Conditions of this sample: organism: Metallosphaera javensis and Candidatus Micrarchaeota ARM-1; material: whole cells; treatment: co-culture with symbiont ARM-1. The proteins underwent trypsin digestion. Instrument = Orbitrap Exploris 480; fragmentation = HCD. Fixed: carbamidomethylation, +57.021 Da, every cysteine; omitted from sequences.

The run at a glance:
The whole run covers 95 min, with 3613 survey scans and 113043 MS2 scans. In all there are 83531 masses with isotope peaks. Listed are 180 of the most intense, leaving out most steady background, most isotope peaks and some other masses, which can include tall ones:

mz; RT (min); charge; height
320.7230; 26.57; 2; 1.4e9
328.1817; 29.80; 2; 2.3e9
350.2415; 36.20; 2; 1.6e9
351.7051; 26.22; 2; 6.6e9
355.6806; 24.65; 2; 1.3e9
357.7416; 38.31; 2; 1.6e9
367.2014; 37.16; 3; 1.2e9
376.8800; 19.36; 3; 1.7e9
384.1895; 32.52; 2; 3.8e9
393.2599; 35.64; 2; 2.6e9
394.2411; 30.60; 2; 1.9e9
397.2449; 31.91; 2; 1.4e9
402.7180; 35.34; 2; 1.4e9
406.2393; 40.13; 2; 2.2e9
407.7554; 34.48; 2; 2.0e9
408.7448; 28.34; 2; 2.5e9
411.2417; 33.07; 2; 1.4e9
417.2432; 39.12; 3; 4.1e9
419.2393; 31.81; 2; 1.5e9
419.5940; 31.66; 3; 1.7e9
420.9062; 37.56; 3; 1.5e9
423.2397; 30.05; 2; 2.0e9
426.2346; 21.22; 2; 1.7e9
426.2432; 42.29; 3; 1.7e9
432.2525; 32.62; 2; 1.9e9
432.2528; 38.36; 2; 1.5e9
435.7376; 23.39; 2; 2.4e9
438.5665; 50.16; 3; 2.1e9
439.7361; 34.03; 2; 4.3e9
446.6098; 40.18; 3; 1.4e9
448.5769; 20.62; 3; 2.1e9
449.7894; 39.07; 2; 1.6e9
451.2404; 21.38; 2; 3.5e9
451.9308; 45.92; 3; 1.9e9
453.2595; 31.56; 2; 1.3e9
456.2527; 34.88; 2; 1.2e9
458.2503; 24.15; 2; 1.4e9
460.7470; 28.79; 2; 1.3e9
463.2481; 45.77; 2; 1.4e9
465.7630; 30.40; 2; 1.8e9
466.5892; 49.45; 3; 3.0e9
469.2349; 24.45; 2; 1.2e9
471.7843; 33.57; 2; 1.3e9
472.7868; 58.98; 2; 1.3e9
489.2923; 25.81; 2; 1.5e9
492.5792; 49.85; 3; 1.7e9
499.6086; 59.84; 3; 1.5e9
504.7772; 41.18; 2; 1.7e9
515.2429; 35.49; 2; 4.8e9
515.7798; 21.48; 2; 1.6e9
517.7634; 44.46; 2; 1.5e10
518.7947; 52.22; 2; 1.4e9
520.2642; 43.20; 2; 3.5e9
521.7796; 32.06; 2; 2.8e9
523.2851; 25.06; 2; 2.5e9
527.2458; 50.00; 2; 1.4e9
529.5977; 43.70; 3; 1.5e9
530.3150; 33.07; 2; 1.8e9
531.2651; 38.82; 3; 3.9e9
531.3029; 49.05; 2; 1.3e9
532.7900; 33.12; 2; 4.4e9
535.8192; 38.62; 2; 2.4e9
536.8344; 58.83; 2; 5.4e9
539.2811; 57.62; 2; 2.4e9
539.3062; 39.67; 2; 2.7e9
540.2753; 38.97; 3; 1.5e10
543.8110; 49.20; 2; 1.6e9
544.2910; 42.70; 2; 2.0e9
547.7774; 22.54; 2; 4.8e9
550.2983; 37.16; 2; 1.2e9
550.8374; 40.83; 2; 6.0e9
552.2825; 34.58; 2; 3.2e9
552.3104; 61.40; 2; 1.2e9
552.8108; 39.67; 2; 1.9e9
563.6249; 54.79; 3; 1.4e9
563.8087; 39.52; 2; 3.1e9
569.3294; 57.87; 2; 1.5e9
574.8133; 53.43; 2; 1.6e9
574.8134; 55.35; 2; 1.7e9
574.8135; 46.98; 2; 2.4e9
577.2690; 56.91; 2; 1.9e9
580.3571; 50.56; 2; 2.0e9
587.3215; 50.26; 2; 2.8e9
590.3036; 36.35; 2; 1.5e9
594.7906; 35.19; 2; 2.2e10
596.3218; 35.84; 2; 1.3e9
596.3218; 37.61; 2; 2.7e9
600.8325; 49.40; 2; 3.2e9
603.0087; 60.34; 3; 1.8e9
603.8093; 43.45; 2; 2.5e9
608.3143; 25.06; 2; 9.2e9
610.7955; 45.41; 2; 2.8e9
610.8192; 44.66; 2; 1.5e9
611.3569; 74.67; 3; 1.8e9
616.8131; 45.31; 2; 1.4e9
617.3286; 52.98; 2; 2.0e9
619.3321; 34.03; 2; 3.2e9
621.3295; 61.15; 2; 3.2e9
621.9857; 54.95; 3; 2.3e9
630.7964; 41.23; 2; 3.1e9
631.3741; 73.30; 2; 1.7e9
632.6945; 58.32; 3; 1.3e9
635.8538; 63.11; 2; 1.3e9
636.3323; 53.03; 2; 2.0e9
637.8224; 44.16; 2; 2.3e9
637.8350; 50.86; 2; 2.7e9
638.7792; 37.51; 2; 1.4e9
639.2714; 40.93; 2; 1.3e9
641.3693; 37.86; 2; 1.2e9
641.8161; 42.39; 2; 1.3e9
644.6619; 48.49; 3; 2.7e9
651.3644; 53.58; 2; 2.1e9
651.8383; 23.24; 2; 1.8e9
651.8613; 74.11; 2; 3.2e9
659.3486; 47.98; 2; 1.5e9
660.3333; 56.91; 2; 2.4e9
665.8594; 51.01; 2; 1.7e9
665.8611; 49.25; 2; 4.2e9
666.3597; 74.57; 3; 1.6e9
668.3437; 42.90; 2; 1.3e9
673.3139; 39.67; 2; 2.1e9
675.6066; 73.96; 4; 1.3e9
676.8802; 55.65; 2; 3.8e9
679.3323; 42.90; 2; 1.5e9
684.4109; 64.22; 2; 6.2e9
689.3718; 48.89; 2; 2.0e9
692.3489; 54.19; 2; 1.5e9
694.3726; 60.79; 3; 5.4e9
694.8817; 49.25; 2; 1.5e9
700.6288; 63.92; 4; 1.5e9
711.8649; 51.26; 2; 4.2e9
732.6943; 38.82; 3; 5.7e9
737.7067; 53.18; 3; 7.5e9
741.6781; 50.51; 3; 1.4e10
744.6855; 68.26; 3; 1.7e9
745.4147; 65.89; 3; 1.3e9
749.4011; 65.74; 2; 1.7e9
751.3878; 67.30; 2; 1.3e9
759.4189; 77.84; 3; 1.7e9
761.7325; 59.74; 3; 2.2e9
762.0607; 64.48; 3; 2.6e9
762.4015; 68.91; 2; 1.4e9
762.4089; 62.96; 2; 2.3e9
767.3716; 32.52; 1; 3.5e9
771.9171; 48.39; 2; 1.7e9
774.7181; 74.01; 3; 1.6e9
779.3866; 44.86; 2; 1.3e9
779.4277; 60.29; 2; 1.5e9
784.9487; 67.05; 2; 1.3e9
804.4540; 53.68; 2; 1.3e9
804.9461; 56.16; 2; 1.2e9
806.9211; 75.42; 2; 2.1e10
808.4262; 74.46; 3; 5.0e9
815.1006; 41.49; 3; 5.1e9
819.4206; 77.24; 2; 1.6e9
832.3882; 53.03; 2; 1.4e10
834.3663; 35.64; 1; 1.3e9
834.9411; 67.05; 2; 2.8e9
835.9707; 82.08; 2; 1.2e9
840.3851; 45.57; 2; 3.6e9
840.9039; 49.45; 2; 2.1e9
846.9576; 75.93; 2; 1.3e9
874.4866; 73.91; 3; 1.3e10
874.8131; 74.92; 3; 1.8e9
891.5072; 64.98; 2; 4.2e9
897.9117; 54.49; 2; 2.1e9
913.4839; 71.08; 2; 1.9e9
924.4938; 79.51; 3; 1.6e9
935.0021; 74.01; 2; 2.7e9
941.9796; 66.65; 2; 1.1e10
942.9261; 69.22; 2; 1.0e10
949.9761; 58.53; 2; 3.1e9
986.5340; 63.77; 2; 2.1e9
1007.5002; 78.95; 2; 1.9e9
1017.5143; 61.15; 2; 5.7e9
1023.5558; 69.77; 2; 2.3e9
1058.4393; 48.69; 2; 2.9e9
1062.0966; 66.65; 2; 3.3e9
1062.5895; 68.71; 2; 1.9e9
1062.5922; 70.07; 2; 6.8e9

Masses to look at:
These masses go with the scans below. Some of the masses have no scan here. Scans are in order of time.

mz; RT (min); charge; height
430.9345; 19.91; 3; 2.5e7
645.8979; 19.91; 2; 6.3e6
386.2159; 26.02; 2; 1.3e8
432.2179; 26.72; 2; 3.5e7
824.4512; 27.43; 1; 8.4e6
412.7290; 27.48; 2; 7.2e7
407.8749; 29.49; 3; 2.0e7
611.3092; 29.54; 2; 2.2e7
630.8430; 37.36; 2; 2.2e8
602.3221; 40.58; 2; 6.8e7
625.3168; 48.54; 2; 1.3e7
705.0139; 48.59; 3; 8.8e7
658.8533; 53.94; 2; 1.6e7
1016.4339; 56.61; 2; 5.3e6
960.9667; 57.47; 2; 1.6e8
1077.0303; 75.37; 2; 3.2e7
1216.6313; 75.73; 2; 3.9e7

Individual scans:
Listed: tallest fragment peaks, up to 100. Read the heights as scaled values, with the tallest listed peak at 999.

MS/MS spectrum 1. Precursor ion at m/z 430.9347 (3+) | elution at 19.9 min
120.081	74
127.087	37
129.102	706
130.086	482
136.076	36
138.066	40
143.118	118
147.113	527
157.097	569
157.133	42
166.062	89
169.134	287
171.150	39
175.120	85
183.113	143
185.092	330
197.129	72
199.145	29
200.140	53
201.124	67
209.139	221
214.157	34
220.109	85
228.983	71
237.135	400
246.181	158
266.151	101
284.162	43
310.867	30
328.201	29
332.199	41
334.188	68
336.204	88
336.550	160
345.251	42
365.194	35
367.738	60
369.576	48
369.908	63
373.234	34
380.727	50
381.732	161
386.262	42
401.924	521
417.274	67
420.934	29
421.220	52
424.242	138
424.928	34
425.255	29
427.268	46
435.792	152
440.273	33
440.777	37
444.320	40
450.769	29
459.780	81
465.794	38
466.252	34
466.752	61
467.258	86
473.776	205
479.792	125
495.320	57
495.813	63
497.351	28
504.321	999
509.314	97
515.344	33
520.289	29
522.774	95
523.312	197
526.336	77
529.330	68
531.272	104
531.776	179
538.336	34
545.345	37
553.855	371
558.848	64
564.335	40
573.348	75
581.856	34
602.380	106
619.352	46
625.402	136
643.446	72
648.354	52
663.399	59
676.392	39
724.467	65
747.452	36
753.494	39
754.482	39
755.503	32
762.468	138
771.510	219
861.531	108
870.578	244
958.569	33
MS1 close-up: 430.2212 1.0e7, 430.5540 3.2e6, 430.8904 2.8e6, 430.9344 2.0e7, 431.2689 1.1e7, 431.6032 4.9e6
Peak identities:
147.113: y1 +K
246.181: y2 +V
345.251: y3 +V
444.320: y4 +V
643.446: y6 +GK[+14.0157]
771.510: y7 +Q
386.262: y7^2
870.578: y8 +V
435.792: y8^2
504.321: y9^2 +H
336.550: y9^3
553.855: y10^2 +V
369.576: y10^3
602.380: y11^2 +P
401.924: y11^3
185.092: b2 +SP
284.162: b3 +V
421.220: b4 +H
520.289: b5 +V
648.354: b6 +Q
424.242: b8^2 +GK[+14.0157]
473.776: b9^2 +V
523.312: b10^2 +V
129.102: y1-18
130.086: y1-17
754.482: y7-17
495.813: y9-17^2
545.345: y10-17^2
266.151: b3-18
564.335: b11-17^2
157.097: a2
424.928: precursor-18^3
425.255: precursor-17^3
169.134: int(PV-28)
171.150: int(VV-28)
197.129: int(PV)
199.145: int(VV)
200.140: int(GK[+14.0157])
209.139: int(VH-28)
237.135: int(VH)
328.201: int(QGK[+14.0157])
334.188: int(PVH)
336.204: int(VHV)
365.194: int(HVQ)
427.268: int(VQGK[+14.0157])
369.908: y10^3 13C
Ranked matches:
- SPVHVQGK[+14.0157]VVVK [0.90]

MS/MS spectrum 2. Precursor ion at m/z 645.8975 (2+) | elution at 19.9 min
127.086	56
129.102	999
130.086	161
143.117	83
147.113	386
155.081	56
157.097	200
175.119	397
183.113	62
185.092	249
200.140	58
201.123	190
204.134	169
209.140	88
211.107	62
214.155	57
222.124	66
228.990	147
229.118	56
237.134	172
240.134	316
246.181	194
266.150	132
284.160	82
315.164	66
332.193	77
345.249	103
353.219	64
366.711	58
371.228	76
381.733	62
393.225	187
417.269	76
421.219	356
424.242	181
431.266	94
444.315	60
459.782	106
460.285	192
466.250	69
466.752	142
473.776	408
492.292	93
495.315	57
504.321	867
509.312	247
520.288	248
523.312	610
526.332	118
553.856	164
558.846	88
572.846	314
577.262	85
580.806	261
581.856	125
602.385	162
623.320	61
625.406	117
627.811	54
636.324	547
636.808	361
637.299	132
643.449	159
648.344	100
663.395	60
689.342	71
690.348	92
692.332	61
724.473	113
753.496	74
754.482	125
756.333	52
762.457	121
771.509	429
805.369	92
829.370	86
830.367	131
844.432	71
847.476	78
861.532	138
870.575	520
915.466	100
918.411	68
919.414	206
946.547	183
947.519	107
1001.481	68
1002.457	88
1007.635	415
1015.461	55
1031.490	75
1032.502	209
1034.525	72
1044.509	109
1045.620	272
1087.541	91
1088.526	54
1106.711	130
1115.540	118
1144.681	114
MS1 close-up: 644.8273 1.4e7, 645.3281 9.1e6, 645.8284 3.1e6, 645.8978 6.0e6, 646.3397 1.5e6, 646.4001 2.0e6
The same neutral mass as scan 1, in a different charge state and at about the same time. Shared peaks include scan 1's y3, y4, y6, y7, y8, y9^2, y10^2 and y11^2.
Peak identities:
147.113: y1 +K
246.181: y2 +V
345.249: y3 +V
444.315: y4 +V
643.449: y6 +GK[+14.0157]
771.509: y7 +Q
870.575: y8 +V
1007.635: y9 +H
504.321: y9^2
1106.711: y10 +V
553.856: y10^2
602.385: y11^2 +P
185.092: b2 +SP
284.160: b3 +V
421.219: b4 +H
520.288: b5 +V
648.344: b6 +Q
847.476: b8 +GK[+14.0157]
424.242: b8^2
946.547: b9 +V
473.776: b9^2
1045.620: b10 +V
523.312: b10^2
1144.681: b11 +V
572.846: b11^2
129.102: y1-18
130.086: y1-17
754.482: y7-17
266.150: b3-18
157.097: a2
393.225: a4
492.292: a5
200.140: int(GK[+14.0157])
209.140: int(VH-28)
237.134: int(VH)
Ranked matches:
- SPVHVQGK[+14.0157]VVVK [0.90]

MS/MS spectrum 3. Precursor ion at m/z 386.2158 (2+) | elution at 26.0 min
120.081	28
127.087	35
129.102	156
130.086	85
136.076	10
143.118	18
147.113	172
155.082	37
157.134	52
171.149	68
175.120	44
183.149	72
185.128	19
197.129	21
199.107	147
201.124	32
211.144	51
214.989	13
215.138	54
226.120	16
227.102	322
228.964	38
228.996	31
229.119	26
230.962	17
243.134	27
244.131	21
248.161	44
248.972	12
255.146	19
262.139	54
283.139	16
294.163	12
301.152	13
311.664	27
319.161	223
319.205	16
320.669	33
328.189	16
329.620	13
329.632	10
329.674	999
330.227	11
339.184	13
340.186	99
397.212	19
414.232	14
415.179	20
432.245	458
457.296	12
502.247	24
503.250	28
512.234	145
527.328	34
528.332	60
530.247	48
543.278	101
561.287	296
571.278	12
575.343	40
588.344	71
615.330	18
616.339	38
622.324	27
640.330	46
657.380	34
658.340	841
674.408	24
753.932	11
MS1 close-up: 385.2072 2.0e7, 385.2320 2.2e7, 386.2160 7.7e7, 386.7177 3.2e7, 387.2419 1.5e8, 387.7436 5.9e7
Peak identities:
147.113: y1 +K
262.139: y2 +D
319.161: y3 +G
432.245: y4 +I
561.287: y5 +E
658.340: y6 +P
329.674: y6^2
211.144: b2 +IP
340.186: b3 +E
129.102: y1-18
130.086: y1-17
244.131: y2-18
301.152: y3-18
414.232: y4-18
543.278: y5-18
640.330: y6-18
320.669: y6-18^2
183.149: a2
199.107: int(PE-28)
215.138: int(EI-28)
227.102: int(PE)
243.134: int(EI)
415.179: int(EIGD)
512.234: int(PEIGD)
Ranked matches:
- IPEIGDK [0.99]

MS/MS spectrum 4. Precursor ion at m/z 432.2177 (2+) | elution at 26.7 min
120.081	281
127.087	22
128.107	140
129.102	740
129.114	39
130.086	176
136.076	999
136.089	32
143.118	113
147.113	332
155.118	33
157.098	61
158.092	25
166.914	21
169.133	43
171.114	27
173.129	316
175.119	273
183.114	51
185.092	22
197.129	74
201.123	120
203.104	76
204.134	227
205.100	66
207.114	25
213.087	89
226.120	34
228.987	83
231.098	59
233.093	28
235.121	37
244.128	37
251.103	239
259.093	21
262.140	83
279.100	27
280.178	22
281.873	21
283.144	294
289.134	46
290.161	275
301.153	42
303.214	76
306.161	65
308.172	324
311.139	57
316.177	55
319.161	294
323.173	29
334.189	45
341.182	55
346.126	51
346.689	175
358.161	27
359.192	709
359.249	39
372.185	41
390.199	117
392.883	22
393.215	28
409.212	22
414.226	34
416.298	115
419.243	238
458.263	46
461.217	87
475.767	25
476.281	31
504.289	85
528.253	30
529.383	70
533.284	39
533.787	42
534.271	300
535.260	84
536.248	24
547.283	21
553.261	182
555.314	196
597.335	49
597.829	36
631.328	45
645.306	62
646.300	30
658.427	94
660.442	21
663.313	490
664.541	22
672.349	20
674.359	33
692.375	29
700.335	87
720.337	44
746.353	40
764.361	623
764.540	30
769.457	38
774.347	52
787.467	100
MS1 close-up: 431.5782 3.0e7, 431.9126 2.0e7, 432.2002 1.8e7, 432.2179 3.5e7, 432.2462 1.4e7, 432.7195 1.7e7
Peak identities:
175.119: y1 +R
306.161: y2 +M
419.243: y3 +L
534.271: y4 +D
663.313: y5 +E
764.361: y6 +T
201.123: b2 +VT
158.092: y1-17
289.134: y2-17
645.306: y5-18
746.353: y6-18
183.114: b2-18
173.129: a2
346.126: int(TED)
358.161: int(EDL)
129.114: R immonium
Ranked matches:
- VTEDLMR [0.98]

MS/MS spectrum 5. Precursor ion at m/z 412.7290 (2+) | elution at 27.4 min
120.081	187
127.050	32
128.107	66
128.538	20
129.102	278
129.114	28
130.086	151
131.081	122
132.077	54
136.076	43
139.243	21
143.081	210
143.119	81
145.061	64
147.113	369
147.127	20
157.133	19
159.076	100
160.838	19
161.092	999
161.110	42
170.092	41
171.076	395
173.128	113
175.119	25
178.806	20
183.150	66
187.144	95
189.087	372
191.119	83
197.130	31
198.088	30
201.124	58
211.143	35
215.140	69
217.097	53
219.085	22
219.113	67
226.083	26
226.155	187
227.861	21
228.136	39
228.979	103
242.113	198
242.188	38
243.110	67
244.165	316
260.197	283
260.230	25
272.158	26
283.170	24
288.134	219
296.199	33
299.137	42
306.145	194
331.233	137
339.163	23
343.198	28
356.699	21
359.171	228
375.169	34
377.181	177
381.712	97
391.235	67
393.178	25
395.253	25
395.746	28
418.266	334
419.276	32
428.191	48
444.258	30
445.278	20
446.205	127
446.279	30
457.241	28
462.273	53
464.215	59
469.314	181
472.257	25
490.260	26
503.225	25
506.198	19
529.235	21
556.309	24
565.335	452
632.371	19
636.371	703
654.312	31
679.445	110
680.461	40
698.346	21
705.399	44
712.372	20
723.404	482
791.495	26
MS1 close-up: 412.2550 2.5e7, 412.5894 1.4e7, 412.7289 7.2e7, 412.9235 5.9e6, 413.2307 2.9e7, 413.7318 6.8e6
Peak identities:
147.113: y1 +K
260.197: y2 +I
331.233: y3 +A
418.266: y4 +S
565.335: y5 +F
283.170: y5^2
636.371: y6 +A
723.404: y7 +S
189.087: b2 +TS
129.102: y1-18
130.086: y1-17
242.188: y2-18
201.124: y4-17^2
705.399: y7-18
171.076: b2-18
242.113: b3-18
161.092: a2
131.081: int(SA-28)
159.076: int(SA)
191.119: int(AF-28)
219.113: int(AF)
272.158: int(SAI)
288.134: int(SAF-18)
306.145: int(SAF)
377.181: int(AFSA)
393.178: int(SAFS)
120.081: F immonium
Ranked matches:
- TSAFSAIK [0.99]

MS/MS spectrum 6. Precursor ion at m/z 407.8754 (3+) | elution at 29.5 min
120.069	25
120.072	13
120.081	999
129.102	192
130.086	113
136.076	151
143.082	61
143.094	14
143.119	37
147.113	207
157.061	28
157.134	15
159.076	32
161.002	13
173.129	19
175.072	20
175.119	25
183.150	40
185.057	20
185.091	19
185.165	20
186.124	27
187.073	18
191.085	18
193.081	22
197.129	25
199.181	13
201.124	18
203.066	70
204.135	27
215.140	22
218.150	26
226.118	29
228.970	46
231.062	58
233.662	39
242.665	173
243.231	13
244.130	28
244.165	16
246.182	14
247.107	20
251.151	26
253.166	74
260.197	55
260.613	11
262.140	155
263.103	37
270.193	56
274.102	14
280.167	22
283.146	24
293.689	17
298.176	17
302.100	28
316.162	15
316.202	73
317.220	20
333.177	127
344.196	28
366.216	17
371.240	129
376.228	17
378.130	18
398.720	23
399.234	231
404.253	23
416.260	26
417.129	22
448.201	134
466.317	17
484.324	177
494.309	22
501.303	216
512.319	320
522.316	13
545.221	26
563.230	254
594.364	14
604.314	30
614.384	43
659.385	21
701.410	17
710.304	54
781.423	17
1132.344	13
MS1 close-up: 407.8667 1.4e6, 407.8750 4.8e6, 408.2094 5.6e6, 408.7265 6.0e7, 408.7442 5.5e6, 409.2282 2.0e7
Peak identities:
147.113: y1 +K
262.140: y2 +D
333.177: y3 +A
448.201: y4 +D
563.230: y5 +D
710.304: y6 +F
270.193: b2 +LR
399.234: b3 +E
512.319: b4 +I
659.385: b5 +F
129.102: y1-18
130.086: y1-17
244.130: y2-18
545.221: y5-18
253.166: b2-17
494.309: b4-18
371.240: a3
484.324: a4
159.076: int(DA-28)
187.073: int(DA)
231.062: int(DD)
263.103: int(FD)
302.100: int(DDA)
378.130: int(FDD)
120.081: F immonium
Ranked matches:
- LREIFDDADK [0.99]
Likely also present: SDIPSIGK [z=2] - b2 203.066, y2 204.135, y3 317.220, y4 404.253, y5 501.303, y6 614.384

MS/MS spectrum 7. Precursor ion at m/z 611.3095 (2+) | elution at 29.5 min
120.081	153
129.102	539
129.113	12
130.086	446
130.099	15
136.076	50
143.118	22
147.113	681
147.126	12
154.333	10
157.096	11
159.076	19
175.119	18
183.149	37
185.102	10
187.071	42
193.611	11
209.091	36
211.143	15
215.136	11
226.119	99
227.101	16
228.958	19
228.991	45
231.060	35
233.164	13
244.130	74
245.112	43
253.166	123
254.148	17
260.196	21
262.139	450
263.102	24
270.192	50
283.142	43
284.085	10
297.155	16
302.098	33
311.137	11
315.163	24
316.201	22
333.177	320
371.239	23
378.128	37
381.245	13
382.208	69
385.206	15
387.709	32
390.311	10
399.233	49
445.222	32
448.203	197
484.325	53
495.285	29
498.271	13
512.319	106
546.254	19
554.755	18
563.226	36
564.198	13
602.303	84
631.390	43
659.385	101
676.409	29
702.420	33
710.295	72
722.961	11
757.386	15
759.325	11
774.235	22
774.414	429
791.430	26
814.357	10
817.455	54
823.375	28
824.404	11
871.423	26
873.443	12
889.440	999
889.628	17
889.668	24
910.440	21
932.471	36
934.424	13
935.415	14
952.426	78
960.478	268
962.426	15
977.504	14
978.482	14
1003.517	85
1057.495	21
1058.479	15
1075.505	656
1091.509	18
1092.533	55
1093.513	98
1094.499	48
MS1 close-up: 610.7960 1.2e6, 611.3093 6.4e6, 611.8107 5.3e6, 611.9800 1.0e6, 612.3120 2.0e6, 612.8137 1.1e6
The same neutral mass as scan 6, in a different charge state and at about the same time. Shared peaks include that scan's b4, b5, y1, y2, y3, y4, y5 and y6.
Peak identities:
147.113: y1 +K
262.139: y2 +D
333.177: y3 +A
448.203: y4 +D
563.226: y5 +D
710.295: y6 +F
823.375: y7 +I
952.426: y8 +E
270.192: b2 +LR
399.233: b3 +E
512.319: b4 +I
659.385: b5 +F
774.414: b6 +D
387.709: b6^2
889.440: b7 +D
445.222: b7^2
960.478: b8 +A
1075.505: b9 +D
129.102: y1-18
130.086: y1-17
244.130: y2-18
245.112: y2-17
315.163: y3-18
934.424: y8-18
1091.509: y9-17
546.254: y9-17^2
253.166: b2-17
382.208: b3-17
495.285: b4-17
757.386: b6-17
871.423: b7-18
1057.495: b9-18
1058.479: b9-17
371.239: a3
484.325: a4
631.390: a5
602.303: precursor-18^2
159.076: int(DA-28)
187.071: int(DA)
231.060: int(DD)
263.102: int(FD)
302.098: int(DDA)
378.128: int(FDD)
120.081: F immonium
129.113: R immonium
Ranked matches:
- LREIFDDADK [0.99]

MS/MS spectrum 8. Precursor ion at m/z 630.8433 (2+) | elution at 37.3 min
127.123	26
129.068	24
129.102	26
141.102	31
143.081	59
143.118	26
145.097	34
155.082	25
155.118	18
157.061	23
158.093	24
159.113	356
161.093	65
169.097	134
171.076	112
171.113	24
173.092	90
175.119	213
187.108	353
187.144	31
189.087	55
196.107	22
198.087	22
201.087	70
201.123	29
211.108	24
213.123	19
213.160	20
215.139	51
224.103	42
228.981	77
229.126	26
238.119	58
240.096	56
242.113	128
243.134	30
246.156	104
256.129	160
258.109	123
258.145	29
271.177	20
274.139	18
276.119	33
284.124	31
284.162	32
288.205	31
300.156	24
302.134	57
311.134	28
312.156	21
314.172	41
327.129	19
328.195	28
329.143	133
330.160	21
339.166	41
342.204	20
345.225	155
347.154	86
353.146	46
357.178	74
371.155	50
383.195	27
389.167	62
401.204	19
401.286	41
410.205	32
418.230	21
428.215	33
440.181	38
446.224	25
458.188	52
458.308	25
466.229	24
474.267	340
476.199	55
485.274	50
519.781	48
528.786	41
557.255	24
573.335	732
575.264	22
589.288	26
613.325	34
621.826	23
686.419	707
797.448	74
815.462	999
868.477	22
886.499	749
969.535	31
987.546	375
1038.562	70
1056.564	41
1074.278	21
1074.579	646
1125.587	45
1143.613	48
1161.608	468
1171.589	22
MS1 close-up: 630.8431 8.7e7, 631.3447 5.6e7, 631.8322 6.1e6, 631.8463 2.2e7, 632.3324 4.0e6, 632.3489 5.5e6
Peak identities:
175.119: y1 +R
246.156: y2 +A
345.225: y3 +V
474.267: y4 +E
573.335: y5 +V
686.419: y6 +I
815.462: y7 +E
886.499: y8 +A
987.546: y9 +T
1074.579: y10 +S
1161.608: y11 +S
187.108: b2 +VS
274.139: b3 +S
446.224: b5 +TA
575.264: b6 +E
158.093: y1-17
328.195: y3-17
797.448: y7-18
969.535: y9-18
485.274: y9-18^2
1056.564: y10-18
528.786: y10-18^2
169.097: b2-18
256.129: b3-18
357.178: b4-18
428.215: b5-18
557.255: b6-18
159.113: a2
418.230: a5
143.118: int(VA-28)
145.097: int(TA-28)
155.082: int(TA-18)
161.093: int(ST-28)
171.076: int(ST-18)
171.113: int(VA)
173.092: int(TA)
189.087: int(ST)
201.087: int(AE)
213.160: int(IV)
215.139: int(EI-28)
243.134: int(EI)
258.109: int(SST-18)
276.119: int(SST)
284.124: int(TAE-18)
300.156: int(EVA)
302.134: int(TAE)
314.172: int(AEI)
342.204: int(EIV)
347.154: int(SSTA)
389.167: int(STAE)
Ranked matches:
- VSSTAEIVEVAR [0.99]

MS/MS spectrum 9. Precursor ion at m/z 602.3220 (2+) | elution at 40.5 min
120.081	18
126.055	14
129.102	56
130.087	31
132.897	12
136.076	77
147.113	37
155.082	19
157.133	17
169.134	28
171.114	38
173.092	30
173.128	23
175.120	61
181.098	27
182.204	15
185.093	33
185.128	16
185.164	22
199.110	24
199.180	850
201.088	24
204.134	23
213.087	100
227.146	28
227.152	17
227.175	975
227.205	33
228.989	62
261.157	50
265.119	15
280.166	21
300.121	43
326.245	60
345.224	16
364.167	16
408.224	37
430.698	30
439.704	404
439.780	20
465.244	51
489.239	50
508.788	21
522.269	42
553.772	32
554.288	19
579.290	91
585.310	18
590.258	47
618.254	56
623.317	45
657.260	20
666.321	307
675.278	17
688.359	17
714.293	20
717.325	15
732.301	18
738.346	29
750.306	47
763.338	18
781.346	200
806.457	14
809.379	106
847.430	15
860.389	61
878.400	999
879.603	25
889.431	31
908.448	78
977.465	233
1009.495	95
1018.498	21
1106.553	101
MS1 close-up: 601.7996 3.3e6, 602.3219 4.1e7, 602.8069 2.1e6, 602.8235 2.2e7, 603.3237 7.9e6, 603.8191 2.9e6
Peak identities:
147.113: y1 +K
204.134: y2 +G
261.157: y3 +G
408.224: y4 +F
465.244: y5 +G
522.269: y6 +G
579.290: y7 +G
666.321: y8 +S
781.346: y9 +D
878.400: y10 +P
439.704: y10^2
977.465: y11 +V
489.239: y11^2
227.175: b2 +II
326.245: b3 +V
129.102: y1-18
130.087: y1-17
763.338: y9-18
860.389: y10-18
430.698: y10-18^2
199.180: a2
185.093: int(PD-28)
213.087: int(PD)
300.121: int(PDS)
120.081: F immonium
Ranked matches:
- IIVPDSGGGFGGK [0.99]

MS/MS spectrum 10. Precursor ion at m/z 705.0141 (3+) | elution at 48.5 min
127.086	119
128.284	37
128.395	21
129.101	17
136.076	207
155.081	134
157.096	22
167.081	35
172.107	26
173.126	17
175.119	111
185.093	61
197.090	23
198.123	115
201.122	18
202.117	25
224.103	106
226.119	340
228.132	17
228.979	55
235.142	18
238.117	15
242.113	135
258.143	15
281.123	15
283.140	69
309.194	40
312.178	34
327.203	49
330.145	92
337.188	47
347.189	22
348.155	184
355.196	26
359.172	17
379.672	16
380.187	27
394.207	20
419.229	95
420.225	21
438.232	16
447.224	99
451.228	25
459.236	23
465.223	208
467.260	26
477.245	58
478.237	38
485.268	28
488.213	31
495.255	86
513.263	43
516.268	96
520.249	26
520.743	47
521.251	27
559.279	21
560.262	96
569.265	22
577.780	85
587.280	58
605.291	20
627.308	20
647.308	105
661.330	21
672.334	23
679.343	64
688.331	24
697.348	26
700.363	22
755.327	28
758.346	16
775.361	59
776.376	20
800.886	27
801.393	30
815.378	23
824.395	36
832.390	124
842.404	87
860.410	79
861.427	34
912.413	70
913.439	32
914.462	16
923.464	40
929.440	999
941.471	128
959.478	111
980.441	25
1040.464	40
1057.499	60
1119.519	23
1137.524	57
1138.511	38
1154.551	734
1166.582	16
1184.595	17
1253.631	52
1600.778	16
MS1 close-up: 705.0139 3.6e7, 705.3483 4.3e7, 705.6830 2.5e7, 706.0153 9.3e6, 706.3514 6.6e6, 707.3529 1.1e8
Peak identities:
175.119: y1 +R
312.178: y2 +H
516.268: y4 +GF
647.308: y5 +M
775.361: y6 +Q
832.390: y7 +G
929.440: y8 +P
465.223: y8^2
1057.499: y9 +Q
1154.551: y10 +P
577.780: y10^2
1253.631: y11 +V
627.308: y11^2
1600.778: y14 +PSY
800.886: y14^2
155.081: b2 +GP
242.113: b3 +S
355.196: b4 +L
513.263: b6 +GT
697.348: b8 +PS
860.410: b9 +Y
959.478: b10 +V
1184.595: b12 +PQ
758.346: y6-17
379.672: y6-17^2
912.413: y8-17
1040.464: y9-17
520.743: y9-17^2
1137.524: y10-17
569.265: y10-17^2
224.103: b3-18
337.188: b4-18
394.207: b5-18
495.255: b6-18
679.343: b8-18
842.404: b9-18
941.471: b10-18
1166.582: b12-18
127.086: a2
327.203: a4
485.268: a6
157.096: int(PS-28)
167.081: int(PS-18)
185.093: int(PS)
198.123: int(PQ-28)
201.122: int(SL)
226.119: int(PQ)
258.143: int(SLG)
283.140: int(QPG)
330.145: int(PSY-18)
348.155: int(PSY)
447.224: int(PSYV)
672.334: int(PSYVPQ)
136.076: Y immonium
801.393: y14^2 13C
Ranked matches:
- GPSLGTPSYVPQPGQMGFHR [0.99]

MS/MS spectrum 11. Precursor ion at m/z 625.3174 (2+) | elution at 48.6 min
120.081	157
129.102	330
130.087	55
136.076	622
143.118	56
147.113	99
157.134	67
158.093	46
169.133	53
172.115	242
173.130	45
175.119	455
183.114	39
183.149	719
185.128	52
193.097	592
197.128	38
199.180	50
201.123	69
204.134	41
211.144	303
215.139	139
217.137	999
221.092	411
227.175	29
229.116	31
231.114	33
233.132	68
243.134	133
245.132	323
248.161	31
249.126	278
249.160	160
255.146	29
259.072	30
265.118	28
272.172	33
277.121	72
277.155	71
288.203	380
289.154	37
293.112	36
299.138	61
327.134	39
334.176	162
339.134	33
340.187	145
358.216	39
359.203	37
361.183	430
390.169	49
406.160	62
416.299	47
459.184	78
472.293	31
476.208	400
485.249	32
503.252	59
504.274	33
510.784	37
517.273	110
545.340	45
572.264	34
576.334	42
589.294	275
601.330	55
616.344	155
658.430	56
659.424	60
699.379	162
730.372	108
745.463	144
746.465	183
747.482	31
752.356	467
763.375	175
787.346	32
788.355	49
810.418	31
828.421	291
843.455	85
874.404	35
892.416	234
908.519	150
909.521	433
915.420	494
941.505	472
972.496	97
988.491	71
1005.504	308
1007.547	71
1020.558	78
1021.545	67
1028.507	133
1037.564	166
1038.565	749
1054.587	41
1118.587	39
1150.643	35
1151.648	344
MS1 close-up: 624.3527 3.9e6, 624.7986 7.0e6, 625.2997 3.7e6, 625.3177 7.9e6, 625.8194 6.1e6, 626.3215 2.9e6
Peak identities:
175.119: y1 +R
288.203: y2 +L
517.273: y4 +ND
616.344: y5 +V
1005.504: y8 +M[+15.9949]EI
503.252: y8^2
1118.587: y9 +I
245.132: b2 +MI
158.093: y1-17
941.505: y8-64
1054.587: y9-64
217.137: a2
Ranked matches:
- MIM[+15.9949]EIVNDLR [0.70]
- something else [0.30]

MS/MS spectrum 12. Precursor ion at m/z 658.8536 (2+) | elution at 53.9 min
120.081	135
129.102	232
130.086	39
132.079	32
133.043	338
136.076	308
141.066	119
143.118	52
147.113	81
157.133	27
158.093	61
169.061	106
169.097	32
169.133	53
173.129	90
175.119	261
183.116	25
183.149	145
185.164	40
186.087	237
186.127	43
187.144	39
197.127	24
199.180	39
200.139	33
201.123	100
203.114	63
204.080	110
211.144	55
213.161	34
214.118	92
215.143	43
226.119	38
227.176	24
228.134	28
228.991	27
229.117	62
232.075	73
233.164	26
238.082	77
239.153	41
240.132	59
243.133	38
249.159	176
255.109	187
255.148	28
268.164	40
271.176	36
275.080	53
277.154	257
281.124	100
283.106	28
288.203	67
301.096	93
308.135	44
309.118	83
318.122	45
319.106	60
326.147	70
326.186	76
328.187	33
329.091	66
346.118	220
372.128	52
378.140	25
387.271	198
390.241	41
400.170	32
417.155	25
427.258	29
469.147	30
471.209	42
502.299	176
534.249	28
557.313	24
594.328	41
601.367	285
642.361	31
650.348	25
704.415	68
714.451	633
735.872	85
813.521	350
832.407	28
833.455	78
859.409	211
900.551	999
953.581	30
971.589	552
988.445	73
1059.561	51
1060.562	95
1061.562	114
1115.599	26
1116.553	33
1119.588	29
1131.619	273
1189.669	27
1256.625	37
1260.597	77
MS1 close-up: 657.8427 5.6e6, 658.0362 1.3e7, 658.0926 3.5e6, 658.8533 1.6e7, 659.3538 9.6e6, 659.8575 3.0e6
Peak identities:
175.119: y1 +R
288.203: y2 +I
387.271: y3 +V
502.299: y4 +D
601.367: y5 +V
714.451: y6 +L
813.521: y7 +V
900.551: y8 +S
971.589: y9 +A
1131.619: y10 +C
186.087: b2 +AN
346.118: b3 +C
417.155: b4 +A
271.176: y2-17
953.581: y9-18
557.313: y10-18^2
169.061: b2-17
329.091: b3-17
158.093: a2
318.122: a3
185.164: int(VL-28)
204.080: int(CA-28)
213.161: int(VL)
232.075: int(CA)
275.080: int(NC)
301.096: int(CAS-18)
319.106: int(CAS)
328.187: int(LVD)
427.258: int(VLVD)
133.043: C(cam) immonium
Ranked matches:
- ANCASVLVDVIR [0.99]

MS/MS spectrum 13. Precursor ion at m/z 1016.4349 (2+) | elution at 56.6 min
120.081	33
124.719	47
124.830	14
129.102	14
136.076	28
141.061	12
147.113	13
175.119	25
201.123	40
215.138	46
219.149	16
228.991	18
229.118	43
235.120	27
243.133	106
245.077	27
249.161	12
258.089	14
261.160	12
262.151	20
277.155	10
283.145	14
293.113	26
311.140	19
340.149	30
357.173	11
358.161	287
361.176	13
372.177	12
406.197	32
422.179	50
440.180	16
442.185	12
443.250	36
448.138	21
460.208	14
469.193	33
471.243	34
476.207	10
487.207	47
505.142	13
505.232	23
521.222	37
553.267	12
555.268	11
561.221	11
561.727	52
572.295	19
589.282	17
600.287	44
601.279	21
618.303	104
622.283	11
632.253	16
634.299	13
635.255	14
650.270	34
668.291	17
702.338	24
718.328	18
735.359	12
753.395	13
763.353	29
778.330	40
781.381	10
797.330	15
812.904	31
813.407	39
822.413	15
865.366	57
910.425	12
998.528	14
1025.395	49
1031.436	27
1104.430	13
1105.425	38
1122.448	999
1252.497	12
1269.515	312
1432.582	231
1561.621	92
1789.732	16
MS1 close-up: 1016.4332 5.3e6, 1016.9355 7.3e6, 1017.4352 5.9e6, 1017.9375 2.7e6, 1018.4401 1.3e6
Peak identities:
175.119: y1 +R
262.151: y2 +S
422.179: y3 +C
618.303: y5 +PV
778.330: y6 +C
865.366: y7 +S
1025.395: y8 +C
1122.448: y9 +P
561.727: y9^2
1269.515: y10 +F
635.255: y10^2
1432.582: y11 +Y
1561.621: y12 +E
1789.732: y14 +DL
243.133: b2 +LE
358.161: b3 +D
471.243: b4 +L
600.287: b5 +E
763.353: b6 +Y
910.425: b7 +F
601.279: y5-17
1104.430: y9-18
1105.425: y9-17
1252.497: y10-17
340.149: b3-18
215.138: a2
443.250: a4
572.295: a5
735.359: a6
201.123: int(DL-28)
229.118: int(DL)
245.077: int(ED)
258.089: int(PC)
283.145: int(YF-28)
293.113: int(EY)
311.140: int(YF)
406.197: int(LEY)
440.180: int(EYF)
521.222: int(DLEY)
553.267: int(LEYF)
120.081: F immonium
136.076: Y immonium
Ranked matches:
- LEDLEYFPCSCPVCSR [0.99]

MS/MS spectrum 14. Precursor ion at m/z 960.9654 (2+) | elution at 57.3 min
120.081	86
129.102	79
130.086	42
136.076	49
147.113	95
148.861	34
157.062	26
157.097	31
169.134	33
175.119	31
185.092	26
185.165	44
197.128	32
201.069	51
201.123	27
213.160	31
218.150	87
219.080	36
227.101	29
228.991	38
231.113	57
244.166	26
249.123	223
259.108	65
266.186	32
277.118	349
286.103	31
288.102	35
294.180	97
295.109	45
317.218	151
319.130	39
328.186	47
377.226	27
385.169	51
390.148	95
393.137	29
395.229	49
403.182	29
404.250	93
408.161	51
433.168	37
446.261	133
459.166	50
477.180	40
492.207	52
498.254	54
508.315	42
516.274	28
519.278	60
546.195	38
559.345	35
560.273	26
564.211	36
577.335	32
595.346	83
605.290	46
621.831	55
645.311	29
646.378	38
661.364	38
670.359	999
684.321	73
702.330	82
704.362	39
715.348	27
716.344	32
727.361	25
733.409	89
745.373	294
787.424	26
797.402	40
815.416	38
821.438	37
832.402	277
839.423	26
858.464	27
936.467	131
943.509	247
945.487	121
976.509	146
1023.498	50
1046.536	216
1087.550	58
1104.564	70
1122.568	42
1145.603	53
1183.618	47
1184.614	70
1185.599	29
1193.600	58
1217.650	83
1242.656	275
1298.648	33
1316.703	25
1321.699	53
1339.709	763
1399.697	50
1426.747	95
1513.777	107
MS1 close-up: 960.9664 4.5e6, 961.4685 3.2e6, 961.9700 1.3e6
Peak identities:
147.113: y1 +K
218.150: y2 +A
317.218: y3 +V
404.250: y4 +S
519.278: y5 +D
745.373: y7 +PE
832.402: y8 +S
945.487: y9 +L
1046.536: y10 +T
1145.603: y11 +V
1242.656: y12 +P
621.831: y12^2
1339.709: y13 +P
670.359: y13^2
1426.747: y14 +S
1513.777: y15 +S
277.118: b2 +EF
408.161: b3 +M
129.102: y1-18
130.086: y1-17
201.123: y2-17
727.361: y7-18
1321.699: y13-18
259.108: b2-18
390.148: b3-18
477.180: b4-18
564.211: b5-18
249.123: a2
157.097: int(SP-28)
169.134: int(PV-28)
185.092: int(SP)
197.128: int(PV)
201.069: int(MS-18)
219.080: int(MS)
227.101: int(PE)
294.180: int(PPV)
395.229: int(PPVT)
508.315: int(PPVTL)
595.346: int(PPVTLS)
120.081: F immonium
Ranked matches:
- EFMSSPPVTLSPEDSVAK [0.99]

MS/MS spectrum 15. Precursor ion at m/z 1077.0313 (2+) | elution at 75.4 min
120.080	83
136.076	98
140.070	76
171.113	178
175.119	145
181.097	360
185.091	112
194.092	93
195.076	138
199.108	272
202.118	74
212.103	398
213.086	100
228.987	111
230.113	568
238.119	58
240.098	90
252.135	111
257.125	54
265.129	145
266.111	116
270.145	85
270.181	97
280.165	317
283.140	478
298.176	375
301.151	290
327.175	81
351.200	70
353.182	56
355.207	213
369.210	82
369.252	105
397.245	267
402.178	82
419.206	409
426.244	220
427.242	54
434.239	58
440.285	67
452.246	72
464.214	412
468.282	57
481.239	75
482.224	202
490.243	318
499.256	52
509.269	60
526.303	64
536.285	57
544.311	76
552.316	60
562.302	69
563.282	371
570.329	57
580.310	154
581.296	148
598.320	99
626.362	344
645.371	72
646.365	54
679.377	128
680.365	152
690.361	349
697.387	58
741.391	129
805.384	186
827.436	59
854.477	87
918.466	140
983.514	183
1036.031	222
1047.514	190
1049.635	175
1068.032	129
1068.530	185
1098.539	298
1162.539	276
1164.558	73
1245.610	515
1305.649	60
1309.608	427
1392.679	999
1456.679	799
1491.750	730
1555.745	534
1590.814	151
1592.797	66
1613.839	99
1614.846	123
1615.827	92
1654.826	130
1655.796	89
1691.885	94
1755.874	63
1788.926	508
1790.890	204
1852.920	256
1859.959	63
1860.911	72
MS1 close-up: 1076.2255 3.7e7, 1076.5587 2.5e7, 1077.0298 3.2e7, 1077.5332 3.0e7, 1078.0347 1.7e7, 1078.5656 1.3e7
Peak identities:
175.119: y1 +R
419.206: y3 +PM[+15.9949]
490.243: y4 +A
690.361: y6 +SI
805.384: y7 +D
918.466: y8 +I
1047.514: y9 +E
1162.539: y10 +D
1309.608: y11 +F
1456.679: y12 +F
1555.745: y13 +V
1654.826: y14 +V
1755.874: y15 +T
1852.920: y16 +P
230.113: b2 +QT
301.151: b3 +A
499.256: b5 +PT
598.320: b6 +V
697.387: b7 +V
355.207: y3-64
402.178: y3-17
426.244: y4-64
626.362: y6-64
741.391: y7-64
854.477: y8-64
983.514: y9-64
1098.539: y10-64
1245.610: y11-64
1392.679: y12-64
1491.750: y13-64
1590.814: y14-64
1788.926: y16-64
1859.959: y17-64
212.103: b2-18
213.086: b2-17
283.140: b3-18
481.239: b5-18
482.224: b5-17
580.310: b6-18
581.296: b6-17
679.377: b7-18
680.365: b7-17
827.436: b8-17
202.118: a2
570.329: a6
1068.032: precursor-18^2
171.113: int(PT-28)
181.097: int(PT-18)
199.108: int(PT)
252.135: int(TAP-18)
270.145: int(TAP)
280.165: int(PTV-18)
298.176: int(PTV)
369.210: int(APTV)
397.245: int(PTVV)
544.311: int(PTVVF)
120.080: F immonium
1068.530: precursor-18^2 13C
Ranked matches:
- QTAPTVVFFDEIDSIAPM[+15.9949]R [0.99]

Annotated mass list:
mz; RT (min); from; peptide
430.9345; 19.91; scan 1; SPVHVQGK[+14.0157]VVVK
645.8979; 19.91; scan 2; SPVHVQGK[+14.0157]VVVK
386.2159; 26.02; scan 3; IPEIGDK
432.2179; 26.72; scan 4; VTEDLMR
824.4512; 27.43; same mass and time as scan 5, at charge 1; TSAFSAIK
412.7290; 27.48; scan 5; TSAFSAIK
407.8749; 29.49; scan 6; LREIFDDADK
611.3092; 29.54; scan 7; LREIFDDADK
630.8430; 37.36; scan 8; VSSTAEIVEVAR
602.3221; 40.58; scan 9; IIVPDSGGGFGGK
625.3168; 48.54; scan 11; MIM[+15.9949]EIVNDLR (uncertain)
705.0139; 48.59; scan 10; GPSLGTPSYVPQPGQMGFHR
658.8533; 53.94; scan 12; ANCASVLVDVIR
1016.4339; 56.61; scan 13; LEDLEYFPCSCPVCSR
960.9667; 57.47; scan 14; EFMSSPPVTLSPEDSVAK
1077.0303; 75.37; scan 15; QTAPTVVFFDEIDSIAPM[+15.9949]R
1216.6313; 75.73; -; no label